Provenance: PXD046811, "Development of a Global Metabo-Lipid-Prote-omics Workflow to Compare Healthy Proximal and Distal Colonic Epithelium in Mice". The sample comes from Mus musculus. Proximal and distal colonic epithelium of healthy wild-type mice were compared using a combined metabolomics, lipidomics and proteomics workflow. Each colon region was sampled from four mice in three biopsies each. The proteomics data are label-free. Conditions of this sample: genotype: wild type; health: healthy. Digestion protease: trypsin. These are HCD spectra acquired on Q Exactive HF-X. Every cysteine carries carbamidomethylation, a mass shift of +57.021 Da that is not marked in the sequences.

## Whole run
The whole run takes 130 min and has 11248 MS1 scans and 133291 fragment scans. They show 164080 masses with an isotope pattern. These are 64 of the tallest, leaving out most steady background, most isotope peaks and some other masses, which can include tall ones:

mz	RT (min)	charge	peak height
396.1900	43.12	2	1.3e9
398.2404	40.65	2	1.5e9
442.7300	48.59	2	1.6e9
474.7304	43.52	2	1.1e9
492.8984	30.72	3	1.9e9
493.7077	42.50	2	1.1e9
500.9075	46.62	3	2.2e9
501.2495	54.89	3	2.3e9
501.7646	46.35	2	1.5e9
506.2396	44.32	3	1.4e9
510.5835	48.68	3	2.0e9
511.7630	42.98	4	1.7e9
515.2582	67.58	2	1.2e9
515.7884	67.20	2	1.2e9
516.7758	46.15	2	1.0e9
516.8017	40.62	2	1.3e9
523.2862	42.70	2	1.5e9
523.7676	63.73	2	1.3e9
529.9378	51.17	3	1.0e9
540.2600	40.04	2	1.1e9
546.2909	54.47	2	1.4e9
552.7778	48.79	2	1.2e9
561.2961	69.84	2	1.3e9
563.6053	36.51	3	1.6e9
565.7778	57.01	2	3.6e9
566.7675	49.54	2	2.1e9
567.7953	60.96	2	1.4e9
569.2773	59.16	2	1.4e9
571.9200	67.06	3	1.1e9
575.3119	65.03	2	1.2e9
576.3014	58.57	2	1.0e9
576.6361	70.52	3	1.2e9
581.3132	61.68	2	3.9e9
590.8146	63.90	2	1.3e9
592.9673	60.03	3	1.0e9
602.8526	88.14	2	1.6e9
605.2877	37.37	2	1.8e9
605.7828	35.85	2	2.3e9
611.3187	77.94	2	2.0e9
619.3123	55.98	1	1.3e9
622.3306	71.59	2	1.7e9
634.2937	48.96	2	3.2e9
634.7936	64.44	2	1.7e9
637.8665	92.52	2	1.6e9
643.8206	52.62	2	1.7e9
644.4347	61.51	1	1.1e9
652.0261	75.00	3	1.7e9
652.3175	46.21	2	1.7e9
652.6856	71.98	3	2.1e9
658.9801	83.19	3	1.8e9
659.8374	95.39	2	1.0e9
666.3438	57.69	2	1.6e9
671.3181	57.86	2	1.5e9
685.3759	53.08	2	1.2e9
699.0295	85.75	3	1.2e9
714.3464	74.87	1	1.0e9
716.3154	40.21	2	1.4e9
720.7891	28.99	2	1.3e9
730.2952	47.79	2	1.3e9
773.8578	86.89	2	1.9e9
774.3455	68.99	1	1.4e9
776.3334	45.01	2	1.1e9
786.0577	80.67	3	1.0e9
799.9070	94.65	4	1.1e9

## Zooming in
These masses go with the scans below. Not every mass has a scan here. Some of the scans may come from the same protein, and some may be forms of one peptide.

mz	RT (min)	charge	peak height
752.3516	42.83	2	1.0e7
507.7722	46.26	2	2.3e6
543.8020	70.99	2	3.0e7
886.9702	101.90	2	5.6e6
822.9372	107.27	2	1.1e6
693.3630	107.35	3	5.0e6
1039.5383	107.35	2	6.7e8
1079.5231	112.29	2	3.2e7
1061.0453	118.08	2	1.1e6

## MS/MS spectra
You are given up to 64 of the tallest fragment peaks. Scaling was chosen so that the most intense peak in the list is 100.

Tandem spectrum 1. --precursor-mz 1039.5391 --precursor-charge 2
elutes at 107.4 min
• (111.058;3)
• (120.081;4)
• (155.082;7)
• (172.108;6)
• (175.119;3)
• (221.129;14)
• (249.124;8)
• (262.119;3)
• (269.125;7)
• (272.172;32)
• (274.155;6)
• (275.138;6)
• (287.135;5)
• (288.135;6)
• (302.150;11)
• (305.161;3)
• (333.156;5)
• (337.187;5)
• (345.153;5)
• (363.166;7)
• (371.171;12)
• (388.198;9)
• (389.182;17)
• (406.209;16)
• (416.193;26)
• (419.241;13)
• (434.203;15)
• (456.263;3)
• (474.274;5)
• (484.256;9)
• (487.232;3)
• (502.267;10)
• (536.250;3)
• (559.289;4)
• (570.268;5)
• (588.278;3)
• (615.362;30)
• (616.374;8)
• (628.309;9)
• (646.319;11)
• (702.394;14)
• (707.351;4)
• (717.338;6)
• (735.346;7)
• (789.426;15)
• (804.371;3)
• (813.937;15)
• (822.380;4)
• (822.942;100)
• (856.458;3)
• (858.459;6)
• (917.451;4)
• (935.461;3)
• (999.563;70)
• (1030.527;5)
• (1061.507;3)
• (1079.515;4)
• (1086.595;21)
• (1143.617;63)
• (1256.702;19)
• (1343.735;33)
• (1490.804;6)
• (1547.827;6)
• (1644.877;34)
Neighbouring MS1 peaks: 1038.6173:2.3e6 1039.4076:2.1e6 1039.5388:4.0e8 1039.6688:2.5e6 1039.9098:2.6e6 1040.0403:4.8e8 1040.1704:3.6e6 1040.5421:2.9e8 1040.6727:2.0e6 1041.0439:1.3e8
Rank 1: TFGGAPGFSLGSPLSSPVFPR
Probability correct: 99%
Next best: none found
Annotated peaks:
• (111.058;3) ?
• (120.081;4) Imm-F
• (155.082;7) internal PG
• (172.108;6) ?
• (175.119;3) y1
• (221.129;14) a2
• (249.124;8) b2
• (262.119;3) internal FGG
• (269.125;7) ?
• (272.172;32) y2
• (274.155;6) ?
• (275.138;6) ?
• (287.135;5) ?
• (288.135;6) b3-H2O
• (302.150;11) internal PGF
• (305.161;3) ?
• (333.156;5) internal FGGA
• (337.187;5) ?
• (345.153;5) b4-H2O
• (363.166;7) b4
• (371.171;12) ?
• (388.198;9) ?
• (389.182;17) internal PGFS
• (406.209;16) a5
• (416.193;26) b5-H2O
• (419.241;13) y3
• (434.203;15) b5
• (456.263;3) ?
• (474.274;5) ?
• (484.256;9) ?
• (487.232;3) ?
• (502.267;10) internal PGFSL
• (536.250;3) ?
• (559.289;4) internal PGFSLG
• (570.268;5) b7-H2O
• (588.278;3) b7
• (615.362;30) y5
• (616.374;8) ?
• (628.309;9) ?
• (646.319;11) ?
• (702.394;14) y6
• (707.351;4) a8
• (717.338;6) b8-H2O
• (735.346;7) b8
• (789.426;15) y7
• (804.371;3) b9-H2O
• (813.937;15) y16-H2O 2+
• (822.380;4) b9
• (822.942;100) y16 2+
• (856.458;3) ?
• (858.459;6) y17 2+
• (917.451;4) b10-H2O
• (935.461;3) b10
• (999.563;70) y9
• (1030.527;5) precursor-H2O 2+
• (1061.507;3) b12-H2O
• (1079.515;4) b12
• (1086.595;21) y10
• (1143.617;63) y11
• (1256.702;19) y12
• (1343.735;33) y13
• (1490.804;6) y14
• (1547.827;6) y15
• (1644.877;34) y16

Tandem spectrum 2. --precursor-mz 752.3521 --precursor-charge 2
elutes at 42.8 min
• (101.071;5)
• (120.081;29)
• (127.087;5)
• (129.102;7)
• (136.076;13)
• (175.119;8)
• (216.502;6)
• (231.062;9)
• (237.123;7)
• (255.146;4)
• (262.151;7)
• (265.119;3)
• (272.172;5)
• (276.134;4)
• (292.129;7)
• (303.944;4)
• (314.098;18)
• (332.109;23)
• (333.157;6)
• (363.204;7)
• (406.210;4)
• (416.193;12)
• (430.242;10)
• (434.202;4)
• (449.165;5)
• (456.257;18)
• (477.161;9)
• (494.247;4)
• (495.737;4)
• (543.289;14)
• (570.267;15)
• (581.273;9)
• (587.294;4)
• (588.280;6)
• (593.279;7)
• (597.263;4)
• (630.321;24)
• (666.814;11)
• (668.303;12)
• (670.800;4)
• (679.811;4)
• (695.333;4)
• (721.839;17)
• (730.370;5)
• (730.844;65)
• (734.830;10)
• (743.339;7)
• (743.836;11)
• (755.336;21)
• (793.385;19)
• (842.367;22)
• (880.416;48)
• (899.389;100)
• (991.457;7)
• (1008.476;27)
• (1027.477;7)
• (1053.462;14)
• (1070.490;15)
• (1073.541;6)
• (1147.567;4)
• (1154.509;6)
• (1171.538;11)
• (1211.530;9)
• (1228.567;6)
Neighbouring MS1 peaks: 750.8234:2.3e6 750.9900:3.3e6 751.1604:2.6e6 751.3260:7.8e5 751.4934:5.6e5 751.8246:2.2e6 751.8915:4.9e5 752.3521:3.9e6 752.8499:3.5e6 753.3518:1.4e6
Rank 1: AGFGTK(+43.01)GSSSSMTSR
Probability correct: 90%
Next best: none found
Annotated peaks:
• (101.071;5) a2
• (120.081;29) Imm-F
• (127.087;5) ?
• (129.102;7) ?
• (136.076;13) ?
• (175.119;8) y1
• (216.502;6) ?
• (231.062;9) ?
• (237.123;7) ?
• (255.146;4) ?
• (262.151;7) y2
• (265.119;3) ?
• (272.172;5) ?
• (276.134;4) b3
• (292.129;7) ?
• (303.944;4) ?
• (314.098;18) ?
• (332.109;23) ?
• (333.157;6) b4
• (363.204;7) y3
• (406.210;4) a5
• (416.193;12) b5-H2O
• (430.242;10) ?
• (434.202;4) b5
• (449.165;5) ?
• (456.257;18) ?
• (477.161;9) ?
• (494.247;4) ?
• (495.737;4) ?
• (543.289;14) ?
• (570.267;15) ?
• (581.273;9) y5
• (587.294;4) b6-H2O
• (588.280;6) b6-NH3
• (593.279;7) ?
• (597.263;4) ?
• (630.321;24) ?
• (666.814;11) ?
• (668.303;12) y6
• (670.800;4) ?
• (679.811;4) y13-NH3 2+
• (695.333;4) ?
• (721.839;17) ?
• (730.370;5) ?
• (730.844;65) ?
• (734.830;10) ?
• (743.339;7) precursor-H2O 2+
• (743.836;11) precursor-NH3 2+
• (755.336;21) y7
• (793.385;19) ?
• (842.367;22) y8
• (880.416;48) ?
• (899.389;100) y9
• (991.457;7) ?
• (1008.476;27) ?
• (1027.477;7) ?
• (1053.462;14) y10-NH3
• (1070.490;15) y10
• (1073.541;6) ?
• (1147.567;4) ?
• (1154.509;6) y11-NH3
• (1171.538;11) y11
• (1211.530;9) y12-NH3
• (1228.567;6) y12

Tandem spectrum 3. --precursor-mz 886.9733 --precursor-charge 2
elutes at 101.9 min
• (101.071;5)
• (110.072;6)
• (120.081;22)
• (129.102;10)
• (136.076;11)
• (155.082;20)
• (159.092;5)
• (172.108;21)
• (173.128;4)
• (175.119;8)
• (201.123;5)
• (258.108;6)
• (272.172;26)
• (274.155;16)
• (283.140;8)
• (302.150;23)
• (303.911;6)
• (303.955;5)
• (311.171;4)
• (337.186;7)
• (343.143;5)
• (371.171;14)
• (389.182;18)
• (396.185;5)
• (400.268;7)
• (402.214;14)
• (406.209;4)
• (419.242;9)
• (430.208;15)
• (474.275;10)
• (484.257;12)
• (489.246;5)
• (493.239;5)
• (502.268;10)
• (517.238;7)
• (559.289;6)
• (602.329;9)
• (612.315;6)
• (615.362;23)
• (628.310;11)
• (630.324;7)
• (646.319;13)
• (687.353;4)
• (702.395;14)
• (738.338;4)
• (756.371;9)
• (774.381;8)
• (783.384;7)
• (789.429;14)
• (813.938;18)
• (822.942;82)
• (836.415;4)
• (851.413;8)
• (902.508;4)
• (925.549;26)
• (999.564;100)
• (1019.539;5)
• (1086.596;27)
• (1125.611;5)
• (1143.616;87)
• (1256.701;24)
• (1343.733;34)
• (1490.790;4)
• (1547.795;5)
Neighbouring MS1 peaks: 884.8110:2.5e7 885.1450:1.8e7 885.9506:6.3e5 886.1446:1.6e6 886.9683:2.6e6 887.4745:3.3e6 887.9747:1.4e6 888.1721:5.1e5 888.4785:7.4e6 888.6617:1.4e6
Against scan 1, the neutral mass is about 305.13 Da lighter. Shared peaks include that scan's y7, y9, y10, y11, y12, y13, y14 and y16 2+. Shifted by that mass: scan 1's b7 to 283.140 (b4 here), b8 to 430.208 (b5 here), b9 to 517.238 (b6 here), b10 to 630.324 (b7 here), b12 to 774.381 (b9 here).
Rank 1: GAPGFSLGSPLSSPVFPR
Probability correct: 99%
Next best: none found
Annotated peaks:
• (101.071;5) a2
• (110.072;6) ?
• (120.081;22) Imm-F
• (129.102;10) ?
• (136.076;11) ?
• (155.082;20) internal PG
• (159.092;5) ?
• (172.108;21) ?
• (173.128;4) internal SL-CO
• (175.119;8) y1
• (201.123;5) internal SL
• (258.108;6) ?
• (272.172;26) y2
• (274.155;16) ?
• (283.140;8) b4
• (302.150;23) internal PGF
• (303.911;6) ?
• (303.955;5) ?
• (311.171;4) ?
• (337.186;7) ?
• (343.143;5) ?
• (371.171;14) ?
• (389.182;18) internal PGFS
• (396.185;5) ?
• (400.268;7) ?
• (402.214;14) y3-NH3
• (406.209;4) ?
• (419.242;9) y3
• (430.208;15) b5
• (474.275;10) ?
• (484.257;12) ?
• (489.246;5) a6
• (493.239;5) ?
• (502.268;10) internal PGFSL
• (517.238;7) b6
• (559.289;6) internal PGFSLG
• (602.329;9) a7
• (612.315;6) b7-H2O
• (615.362;23) y5
• (628.310;11) ?
• (630.324;7) b7
• (646.319;13) ?
• (687.353;4) b8
• (702.395;14) y6
• (738.338;4) ?
• (756.371;9) b9-H2O
• (774.381;8) b9
• (783.384;7) ?
• (789.429;14) y7
• (813.938;18) y16-H2O 2+
• (822.942;82) y16 2+
• (836.415;4) ?
• (851.413;8) ?
• (902.508;4) y8
• (925.549;26) ?
• (999.564;100) y9
• (1019.539;5) ?
• (1086.596;27) y10
• (1125.611;5) y11-H2O
• (1143.616;87) y11
• (1256.701;24) y12
• (1343.733;34) y13
• (1490.790;4) y14
• (1547.795;5) ?

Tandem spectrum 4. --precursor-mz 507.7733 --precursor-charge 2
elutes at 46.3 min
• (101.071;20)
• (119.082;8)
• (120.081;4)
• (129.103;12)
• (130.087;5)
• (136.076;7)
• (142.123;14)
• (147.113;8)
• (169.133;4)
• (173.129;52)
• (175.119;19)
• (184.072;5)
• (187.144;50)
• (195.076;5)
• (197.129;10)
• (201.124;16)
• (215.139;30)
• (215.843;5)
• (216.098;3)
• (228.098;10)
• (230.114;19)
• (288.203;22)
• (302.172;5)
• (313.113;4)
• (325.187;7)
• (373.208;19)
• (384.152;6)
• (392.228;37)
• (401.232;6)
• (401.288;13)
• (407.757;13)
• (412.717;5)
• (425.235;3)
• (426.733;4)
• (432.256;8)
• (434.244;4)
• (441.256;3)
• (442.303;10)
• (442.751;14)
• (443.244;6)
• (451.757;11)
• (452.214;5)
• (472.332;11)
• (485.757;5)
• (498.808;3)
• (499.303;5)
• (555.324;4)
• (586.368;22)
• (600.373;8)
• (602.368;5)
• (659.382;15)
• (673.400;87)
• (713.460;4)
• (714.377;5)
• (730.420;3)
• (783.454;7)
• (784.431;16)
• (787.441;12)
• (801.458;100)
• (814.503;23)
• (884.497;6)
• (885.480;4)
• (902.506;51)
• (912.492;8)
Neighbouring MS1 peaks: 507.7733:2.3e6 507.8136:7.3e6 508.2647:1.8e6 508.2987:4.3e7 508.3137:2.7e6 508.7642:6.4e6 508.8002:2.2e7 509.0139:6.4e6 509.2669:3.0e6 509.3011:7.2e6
Rank 1: T(-18.01)SGGAGGLGSLR
Probability correct: 25%
Next best: TS(-18.01)GGAGGLGSLR, 15%; something unlisted, 60%
Annotated peaks for the leading candidate:
• (101.071;20) ?
• (119.082;8) ?
• (120.081;4) ?
• (129.103;12) ?
• (130.087;5) ?
• (136.076;7) ?
• (142.123;14) ?
• (147.113;8) ?
• (169.133;4) ?
• (173.129;52) ?
• (175.119;19) y1
• (184.072;5) ?
• (187.144;50) ?
• (195.076;5) ?
• (197.129;10) ?
• (201.124;16) ?
• (215.139;30) ?
• (215.843;5) ?
• (216.098;3) ?
• (228.098;10) b3
• (230.114;19) ?
• (288.203;22) y2
• (302.172;5) ?
• (313.113;4) ?
• (325.187;7) ?
• (373.208;19) ?
• (384.152;6) ?
• (392.228;37) ?
• (401.232;6) ?
• (401.288;13) ?
• (407.757;13) ?
• (412.717;5) ?
• (425.235;3) ?
• (426.733;4) ?
• (432.256;8) y4
• (434.244;4) ?
• (441.256;3) ?
• (442.303;10) ?
• (442.751;14) ?
• (443.244;6) ?
• (451.757;11) ?
• (452.214;5) ?
• (472.332;11) ?
• (485.757;5) ?
• (498.808;3) ?
• (499.303;5) ?
• (555.324;4) ?
• (586.368;22) ?
• (600.373;8) ?
• (602.368;5) y6
• (659.382;15) y7
• (673.400;87) ?
• (713.460;4) ?
• (714.377;5) ?
• (730.420;3) y8
• (783.454;7) ?
• (784.431;16) ?
• (787.441;12) y9
• (801.458;100) ?
• (814.503;23) ?
• (884.497;6) ?
• (885.480;4) ?
• (902.506;51) ?
• (912.492;8) ?

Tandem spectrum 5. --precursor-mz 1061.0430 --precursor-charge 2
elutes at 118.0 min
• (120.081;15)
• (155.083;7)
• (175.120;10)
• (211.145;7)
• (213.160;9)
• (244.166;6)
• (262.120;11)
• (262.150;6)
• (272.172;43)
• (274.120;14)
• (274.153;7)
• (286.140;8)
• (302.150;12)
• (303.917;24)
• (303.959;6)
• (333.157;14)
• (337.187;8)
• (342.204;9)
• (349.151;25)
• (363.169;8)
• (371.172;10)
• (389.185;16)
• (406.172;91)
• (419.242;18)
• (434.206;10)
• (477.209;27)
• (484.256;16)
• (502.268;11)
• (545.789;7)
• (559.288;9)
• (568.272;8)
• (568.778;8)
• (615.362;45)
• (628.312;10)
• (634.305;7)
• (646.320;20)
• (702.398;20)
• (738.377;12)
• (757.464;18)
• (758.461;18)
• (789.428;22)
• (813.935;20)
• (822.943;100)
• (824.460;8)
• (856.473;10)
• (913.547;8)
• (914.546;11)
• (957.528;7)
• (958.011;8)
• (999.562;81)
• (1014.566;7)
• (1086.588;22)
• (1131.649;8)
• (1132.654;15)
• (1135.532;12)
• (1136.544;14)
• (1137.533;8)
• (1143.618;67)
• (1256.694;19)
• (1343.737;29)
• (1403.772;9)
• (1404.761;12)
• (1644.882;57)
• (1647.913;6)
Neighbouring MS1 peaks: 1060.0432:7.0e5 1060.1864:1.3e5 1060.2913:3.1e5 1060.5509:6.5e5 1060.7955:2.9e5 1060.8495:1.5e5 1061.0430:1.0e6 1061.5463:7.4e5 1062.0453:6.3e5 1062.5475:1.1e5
Compared with scan 1, this peptide measures about 43.01 Da heavier. The peaks in common include scan 1's y7, y9, y10, y11, y12, y13, y16 and y16 2+. Moved by the same mass: scan 1's b4 to 406.172, b5 to 477.209.
Rank 1: (+43.01)-TFGGAPGFSLGSPLSSPVFPR
Probability correct: 90%
Next best: none found
Annotated peaks:
• (120.081;15) Imm-F
• (155.083;7) internal PG
• (175.120;10) y1
• (211.145;7) internal PL
• (213.160;9) ?
• (244.166;6) ?
• (262.120;11) internal FGG
• (262.150;6) ?
• (272.172;43) y2
• (274.120;14) b2-H2O
• (274.153;7) ?
• (286.140;8) ?
• (302.150;12) internal PGF
• (303.917;24) ?
• (303.959;6) ?
• (333.157;14) internal FGGA
• (337.187;8) ?
• (342.204;9) ?
• (349.151;25) b3
• (363.169;8) ?
• (371.172;10) ?
• (389.185;16) internal PGFS
• (406.172;91) b4
• (419.242;18) y3
• (434.206;10) ?
• (477.209;27) b5
• (484.256;16) ?
• (502.268;11) internal PGFSL
• (545.789;7) ?
• (559.288;9) internal PGFSLG
• (568.272;8) ?
• (568.778;8) ?
• (615.362;45) y5
• (628.312;10) ?
• (634.305;7) ?
• (646.320;20) ?
• (702.398;20) y6
• (738.377;12) ?
• (757.464;18) ?
• (758.461;18) ?
• (789.428;22) y7
• (813.935;20) y16-H2O 2+
• (822.943;100) y16 2+
• (824.460;8) ?
• (856.473;10) ?
• (913.547;8) ?
• (914.546;11) ?
• (957.528;7) ?
• (958.011;8) ?
• (999.562;81) y9
• (1014.566;7) ?
• (1086.588;22) y10
• (1131.649;8) ?
• (1132.654;15) ?
• (1135.532;12) ?
• (1136.544;14) ?
• (1137.533;8) ?
• (1143.618;67) y11
• (1256.694;19) y12
• (1343.737;29) y13
• (1403.772;9) ?
• (1404.761;12) ?
• (1644.882;57) y16
• (1647.913;6) ?

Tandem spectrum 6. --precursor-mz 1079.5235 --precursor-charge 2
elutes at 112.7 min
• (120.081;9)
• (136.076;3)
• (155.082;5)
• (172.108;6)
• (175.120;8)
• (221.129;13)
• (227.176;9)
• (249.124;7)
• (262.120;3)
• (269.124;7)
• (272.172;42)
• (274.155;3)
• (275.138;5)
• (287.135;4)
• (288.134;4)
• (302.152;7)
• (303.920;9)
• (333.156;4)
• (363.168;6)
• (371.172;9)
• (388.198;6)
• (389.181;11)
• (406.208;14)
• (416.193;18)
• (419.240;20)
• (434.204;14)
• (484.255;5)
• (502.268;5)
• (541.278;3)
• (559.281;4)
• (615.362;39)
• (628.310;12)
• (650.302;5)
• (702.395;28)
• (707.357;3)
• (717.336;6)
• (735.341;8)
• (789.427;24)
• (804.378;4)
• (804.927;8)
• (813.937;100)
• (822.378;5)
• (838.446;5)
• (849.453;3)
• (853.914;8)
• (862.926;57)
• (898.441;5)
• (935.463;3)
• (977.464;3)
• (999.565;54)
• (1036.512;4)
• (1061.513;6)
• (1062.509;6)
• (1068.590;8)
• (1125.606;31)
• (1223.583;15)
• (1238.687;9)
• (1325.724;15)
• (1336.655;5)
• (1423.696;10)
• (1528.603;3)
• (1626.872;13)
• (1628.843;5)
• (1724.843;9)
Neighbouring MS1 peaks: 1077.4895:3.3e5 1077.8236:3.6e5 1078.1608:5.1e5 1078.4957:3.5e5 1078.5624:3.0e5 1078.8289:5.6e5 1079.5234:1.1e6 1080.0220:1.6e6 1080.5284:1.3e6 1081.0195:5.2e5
Against scan 1, the neutral mass is about 79.97 Da heavier. Recurring here: that scan's b10, y1, y2, y3, y5, y6, y7 and y9. Shifted by that mass, divided by the ion's charge: that scan's y11 to 1223.583, y13 to 1423.696, y16 to 1724.843, y16 2+ to 862.926, y17 2+ to 898.441.
Rank 1: TFGGAPGFSLGS(+79.97)PLSSPVFPR
Probability correct: 99%
Next best: none found
Annotated peaks:
• (120.081;9) Imm-F
• (136.076;3) ?
• (155.082;5) internal PG
• (172.108;6) ?
• (175.120;8) y1
• (221.129;13) a2
• (227.176;9) ?
• (249.124;7) b2
• (262.120;3) internal FGG
• (269.124;7) ?
• (272.172;42) y2
• (274.155;3) ?
• (275.138;5) ?
• (287.135;4) ?
• (288.134;4) b3-H2O
• (302.152;7) internal PGF
• (303.920;9) ?
• (333.156;4) internal FGGA
• (363.168;6) b4
• (371.172;9) ?
• (388.198;6) ?
• (389.181;11) internal PGFS
• (406.208;14) a5
• (416.193;18) b5-H2O
• (419.240;20) y3
• (434.204;14) b5
• (484.255;5) ?
• (502.268;5) internal PGFSL
• (541.278;3) ?
• (559.281;4) ?
• (615.362;39) y5
• (628.310;12) ?
• (650.302;5) ?
• (702.395;28) y6
• (707.357;3) ?
• (717.336;6) b8-H2O
• (735.341;8) b8
• (789.427;24) y7
• (804.378;4) ?
• (804.927;8) ?
• (813.937;100) y16-H3PO4 2+
• (822.378;5) b9
• (838.446;5) ?
• (849.453;3) y17-H3PO4 2+
• (853.914;8) y16-H2O 2+
• (862.926;57) y16 2+
• (898.441;5) y17 2+
• (935.463;3) b10
• (977.464;3) ?
• (999.565;54) y9
• (1036.512;4) ?
• (1061.513;6) b12-H3PO4
• (1062.509;6) b12-H3PO4 M+1
• (1068.590;8) y10-H3PO4
• (1125.606;31) y11-H3PO4
• (1223.583;15) y11
• (1238.687;9) y12-H3PO4
• (1325.724;15) y13-H3PO4
• (1336.655;5) ?
• (1423.696;10) y13
• (1528.603;3) ?
• (1626.872;13) y16-H3PO4
• (1628.843;5) ?
• (1724.843;9) y16

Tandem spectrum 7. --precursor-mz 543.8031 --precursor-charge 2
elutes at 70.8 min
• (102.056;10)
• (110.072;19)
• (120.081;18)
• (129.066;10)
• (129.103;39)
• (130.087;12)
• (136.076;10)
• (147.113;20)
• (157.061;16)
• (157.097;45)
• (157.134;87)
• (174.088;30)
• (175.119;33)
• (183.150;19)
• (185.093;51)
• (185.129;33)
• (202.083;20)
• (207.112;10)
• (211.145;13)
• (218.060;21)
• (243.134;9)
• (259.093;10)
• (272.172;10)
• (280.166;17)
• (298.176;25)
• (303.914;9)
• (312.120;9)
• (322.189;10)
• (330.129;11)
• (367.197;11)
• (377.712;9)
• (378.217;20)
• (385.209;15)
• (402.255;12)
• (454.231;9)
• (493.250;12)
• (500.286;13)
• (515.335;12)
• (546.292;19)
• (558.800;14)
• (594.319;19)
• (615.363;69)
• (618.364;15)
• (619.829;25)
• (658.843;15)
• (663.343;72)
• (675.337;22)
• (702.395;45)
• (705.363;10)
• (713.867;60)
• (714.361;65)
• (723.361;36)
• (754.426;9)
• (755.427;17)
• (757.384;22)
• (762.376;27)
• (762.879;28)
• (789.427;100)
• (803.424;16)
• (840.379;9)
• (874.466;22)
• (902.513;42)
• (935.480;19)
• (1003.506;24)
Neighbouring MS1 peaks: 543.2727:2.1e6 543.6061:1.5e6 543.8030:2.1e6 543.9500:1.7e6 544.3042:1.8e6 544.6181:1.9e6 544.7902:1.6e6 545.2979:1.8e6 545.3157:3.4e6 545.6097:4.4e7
Against scan 3, this peptide measures about 686.34 Da lighter. Shared peaks include scan 3's y1, y2, y5, y6, y7 and y8.
Rank 1: SPLSSPVFPR
Probability correct: 99%
Next best: none found
Annotated peaks:
• (102.056;10) ?
• (110.072;19) ?
• (120.081;18) Imm-F
• (129.066;10) ?
• (129.103;39) ?
• (130.087;12) ?
• (136.076;10) ?
• (147.113;20) ?
• (157.061;16) ?
• (157.097;45) a2
• (157.134;87) ?
• (174.088;30) ?
• (175.119;33) y1
• (183.150;19) ?
• (185.093;51) b2
• (185.129;33) ?
• (202.083;20) ?
• (207.112;10) ?
• (211.145;13) ?
• (218.060;21) ?
• (243.134;9) ?
• (259.093;10) ?
• (272.172;10) y2
• (280.166;17) b3-H2O
• (298.176;25) b3
• (303.914;9) ?
• (312.120;9) ?
• (322.189;10) ?
• (330.129;11) ?
• (367.197;11) b4-H2O
• (377.712;9) ?
• (378.217;20) ?
• (385.209;15) b4
• (402.255;12) ?
• (454.231;9) b5-H2O
• (493.250;12) ?
• (500.286;13) y9 2+
• (515.335;12) ?
• (546.292;19) ?
• (558.800;14) ?
• (594.319;19) ?
• (615.363;69) y5
• (618.364;15) ?
• (619.829;25) ?
• (658.843;15) ?
• (663.343;72) ?
• (675.337;22) ?
• (702.395;45) y6
• (705.363;10) ?
• (713.867;60) ?
• (714.361;65) ?
• (723.361;36) ?
• (754.426;9) ?
• (755.427;17) ?
• (757.384;22) ?
• (762.376;27) ?
• (762.879;28) ?
• (789.427;100) y7
• (803.424;16) ?
• (840.379;9) ?
• (874.466;22) ?
• (902.513;42) y8
• (935.480;19) ?
• (1003.506;24) ?

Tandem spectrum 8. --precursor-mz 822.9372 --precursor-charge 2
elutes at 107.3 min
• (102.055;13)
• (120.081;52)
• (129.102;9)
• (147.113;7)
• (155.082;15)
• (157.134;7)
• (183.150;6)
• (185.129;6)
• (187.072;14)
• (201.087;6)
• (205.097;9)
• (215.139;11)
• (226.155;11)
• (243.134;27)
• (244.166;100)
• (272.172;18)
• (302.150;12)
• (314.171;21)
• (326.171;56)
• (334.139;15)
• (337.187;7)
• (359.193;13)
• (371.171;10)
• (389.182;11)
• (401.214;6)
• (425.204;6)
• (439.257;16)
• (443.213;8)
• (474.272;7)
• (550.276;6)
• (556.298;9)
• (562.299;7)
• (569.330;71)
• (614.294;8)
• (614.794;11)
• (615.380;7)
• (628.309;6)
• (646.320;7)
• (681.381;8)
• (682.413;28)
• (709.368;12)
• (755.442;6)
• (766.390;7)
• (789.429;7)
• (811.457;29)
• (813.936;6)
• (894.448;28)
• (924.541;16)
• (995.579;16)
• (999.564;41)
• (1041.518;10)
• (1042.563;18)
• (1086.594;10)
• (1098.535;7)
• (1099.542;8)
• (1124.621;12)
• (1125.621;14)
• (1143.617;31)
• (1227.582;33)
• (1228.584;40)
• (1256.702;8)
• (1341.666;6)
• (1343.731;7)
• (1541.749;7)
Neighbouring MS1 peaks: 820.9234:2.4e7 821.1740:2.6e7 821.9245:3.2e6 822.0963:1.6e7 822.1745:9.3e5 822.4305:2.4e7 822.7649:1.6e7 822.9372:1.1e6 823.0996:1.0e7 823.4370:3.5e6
Compared with scan 3, this peptide measures about 128.07 Da lighter. Shared peaks include that scan's y2, y7, y9, y10, y11, y12 and y13. Moved by the same mass: that scan's b9 to 646.320 (b7 here).
Rank 1: PGFSLGSPLSSPVFPR
Probability correct: 99%
Next best: none found
Annotated peaks:
• (102.055;13) ?
• (120.081;52) Imm-F
• (129.102;9) ?
• (147.113;7) ?
• (155.082;15) b2
• (157.134;7) ?
• (183.150;6) ?
• (185.129;6) ?
• (187.072;14) ?
• (201.087;6) ?
• (205.097;9) ?
• (215.139;11) ?
• (226.155;11) ?
• (243.134;27) ?
• (244.166;100) ?
• (272.172;18) y2
• (302.150;12) b3
• (314.171;21) ?
• (326.171;56) ?
• (334.139;15) ?
• (337.187;7) ?
• (359.193;13) ?
• (371.171;10) b4-H2O
• (389.182;11) b4
• (401.214;6) ?
• (425.204;6) ?
• (439.257;16) ?
• (443.213;8) ?
• (474.272;7) ?
• (550.276;6) ?
• (556.298;9) ?
• (562.299;7) ?
• (569.330;71) ?
• (614.294;8) ?
• (614.794;11) ?
• (615.380;7) ?
• (628.309;6) b7-H2O
• (646.320;7) b7
• (681.381;8) ?
• (682.413;28) ?
• (709.368;12) ?
• (755.442;6) ?
• (766.390;7) ?
• (789.429;7) y7
• (811.457;29) ?
• (813.936;6) precursor-H2O 2+
• (894.448;28) ?
• (924.541;16) ?
• (995.579;16) ?
• (999.564;41) y9
• (1041.518;10) ?
• (1042.563;18) ?
• (1086.594;10) y10
• (1098.535;7) ?
• (1099.542;8) ?
• (1124.621;12) ?
• (1125.621;14) ?
• (1143.617;31) y11
• (1227.582;33) ?
• (1228.584;40) ?
• (1256.702;8) y12
• (1341.666;6) ?
• (1343.731;7) y13
• (1541.749;7) ?

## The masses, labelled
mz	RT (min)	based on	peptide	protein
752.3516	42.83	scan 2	AGFGTK(+43.01)GSSSSMTSR	Des
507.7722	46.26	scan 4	T(-18.01)SGGAGGLGSLR (only a guess)	Des, if the peptide is right
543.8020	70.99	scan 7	SPLSSPVFPR	Des
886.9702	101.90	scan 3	GAPGFSLGSPLSSPVFPR	Des
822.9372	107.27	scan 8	PGFSLGSPLSSPVFPR	Des
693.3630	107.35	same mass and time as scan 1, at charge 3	TFGGAPGFSLGSPLSSPVFPR	Des
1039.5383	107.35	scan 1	TFGGAPGFSLGSPLSSPVFPR	Des
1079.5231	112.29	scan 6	TFGGAPGFSLGS(+79.97)PLSSPVFPR	Des
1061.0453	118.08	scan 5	(+43.01)-TFGGAPGFSLGSPLSSPVFPR	Des

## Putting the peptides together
- Scans 1, 2, 3, 5, 6, 7 and 8: 5 peptides of Desmin (Des, P31001). These scans cover residues 17-52 of its 469 residues. Scan 4 may belong here too.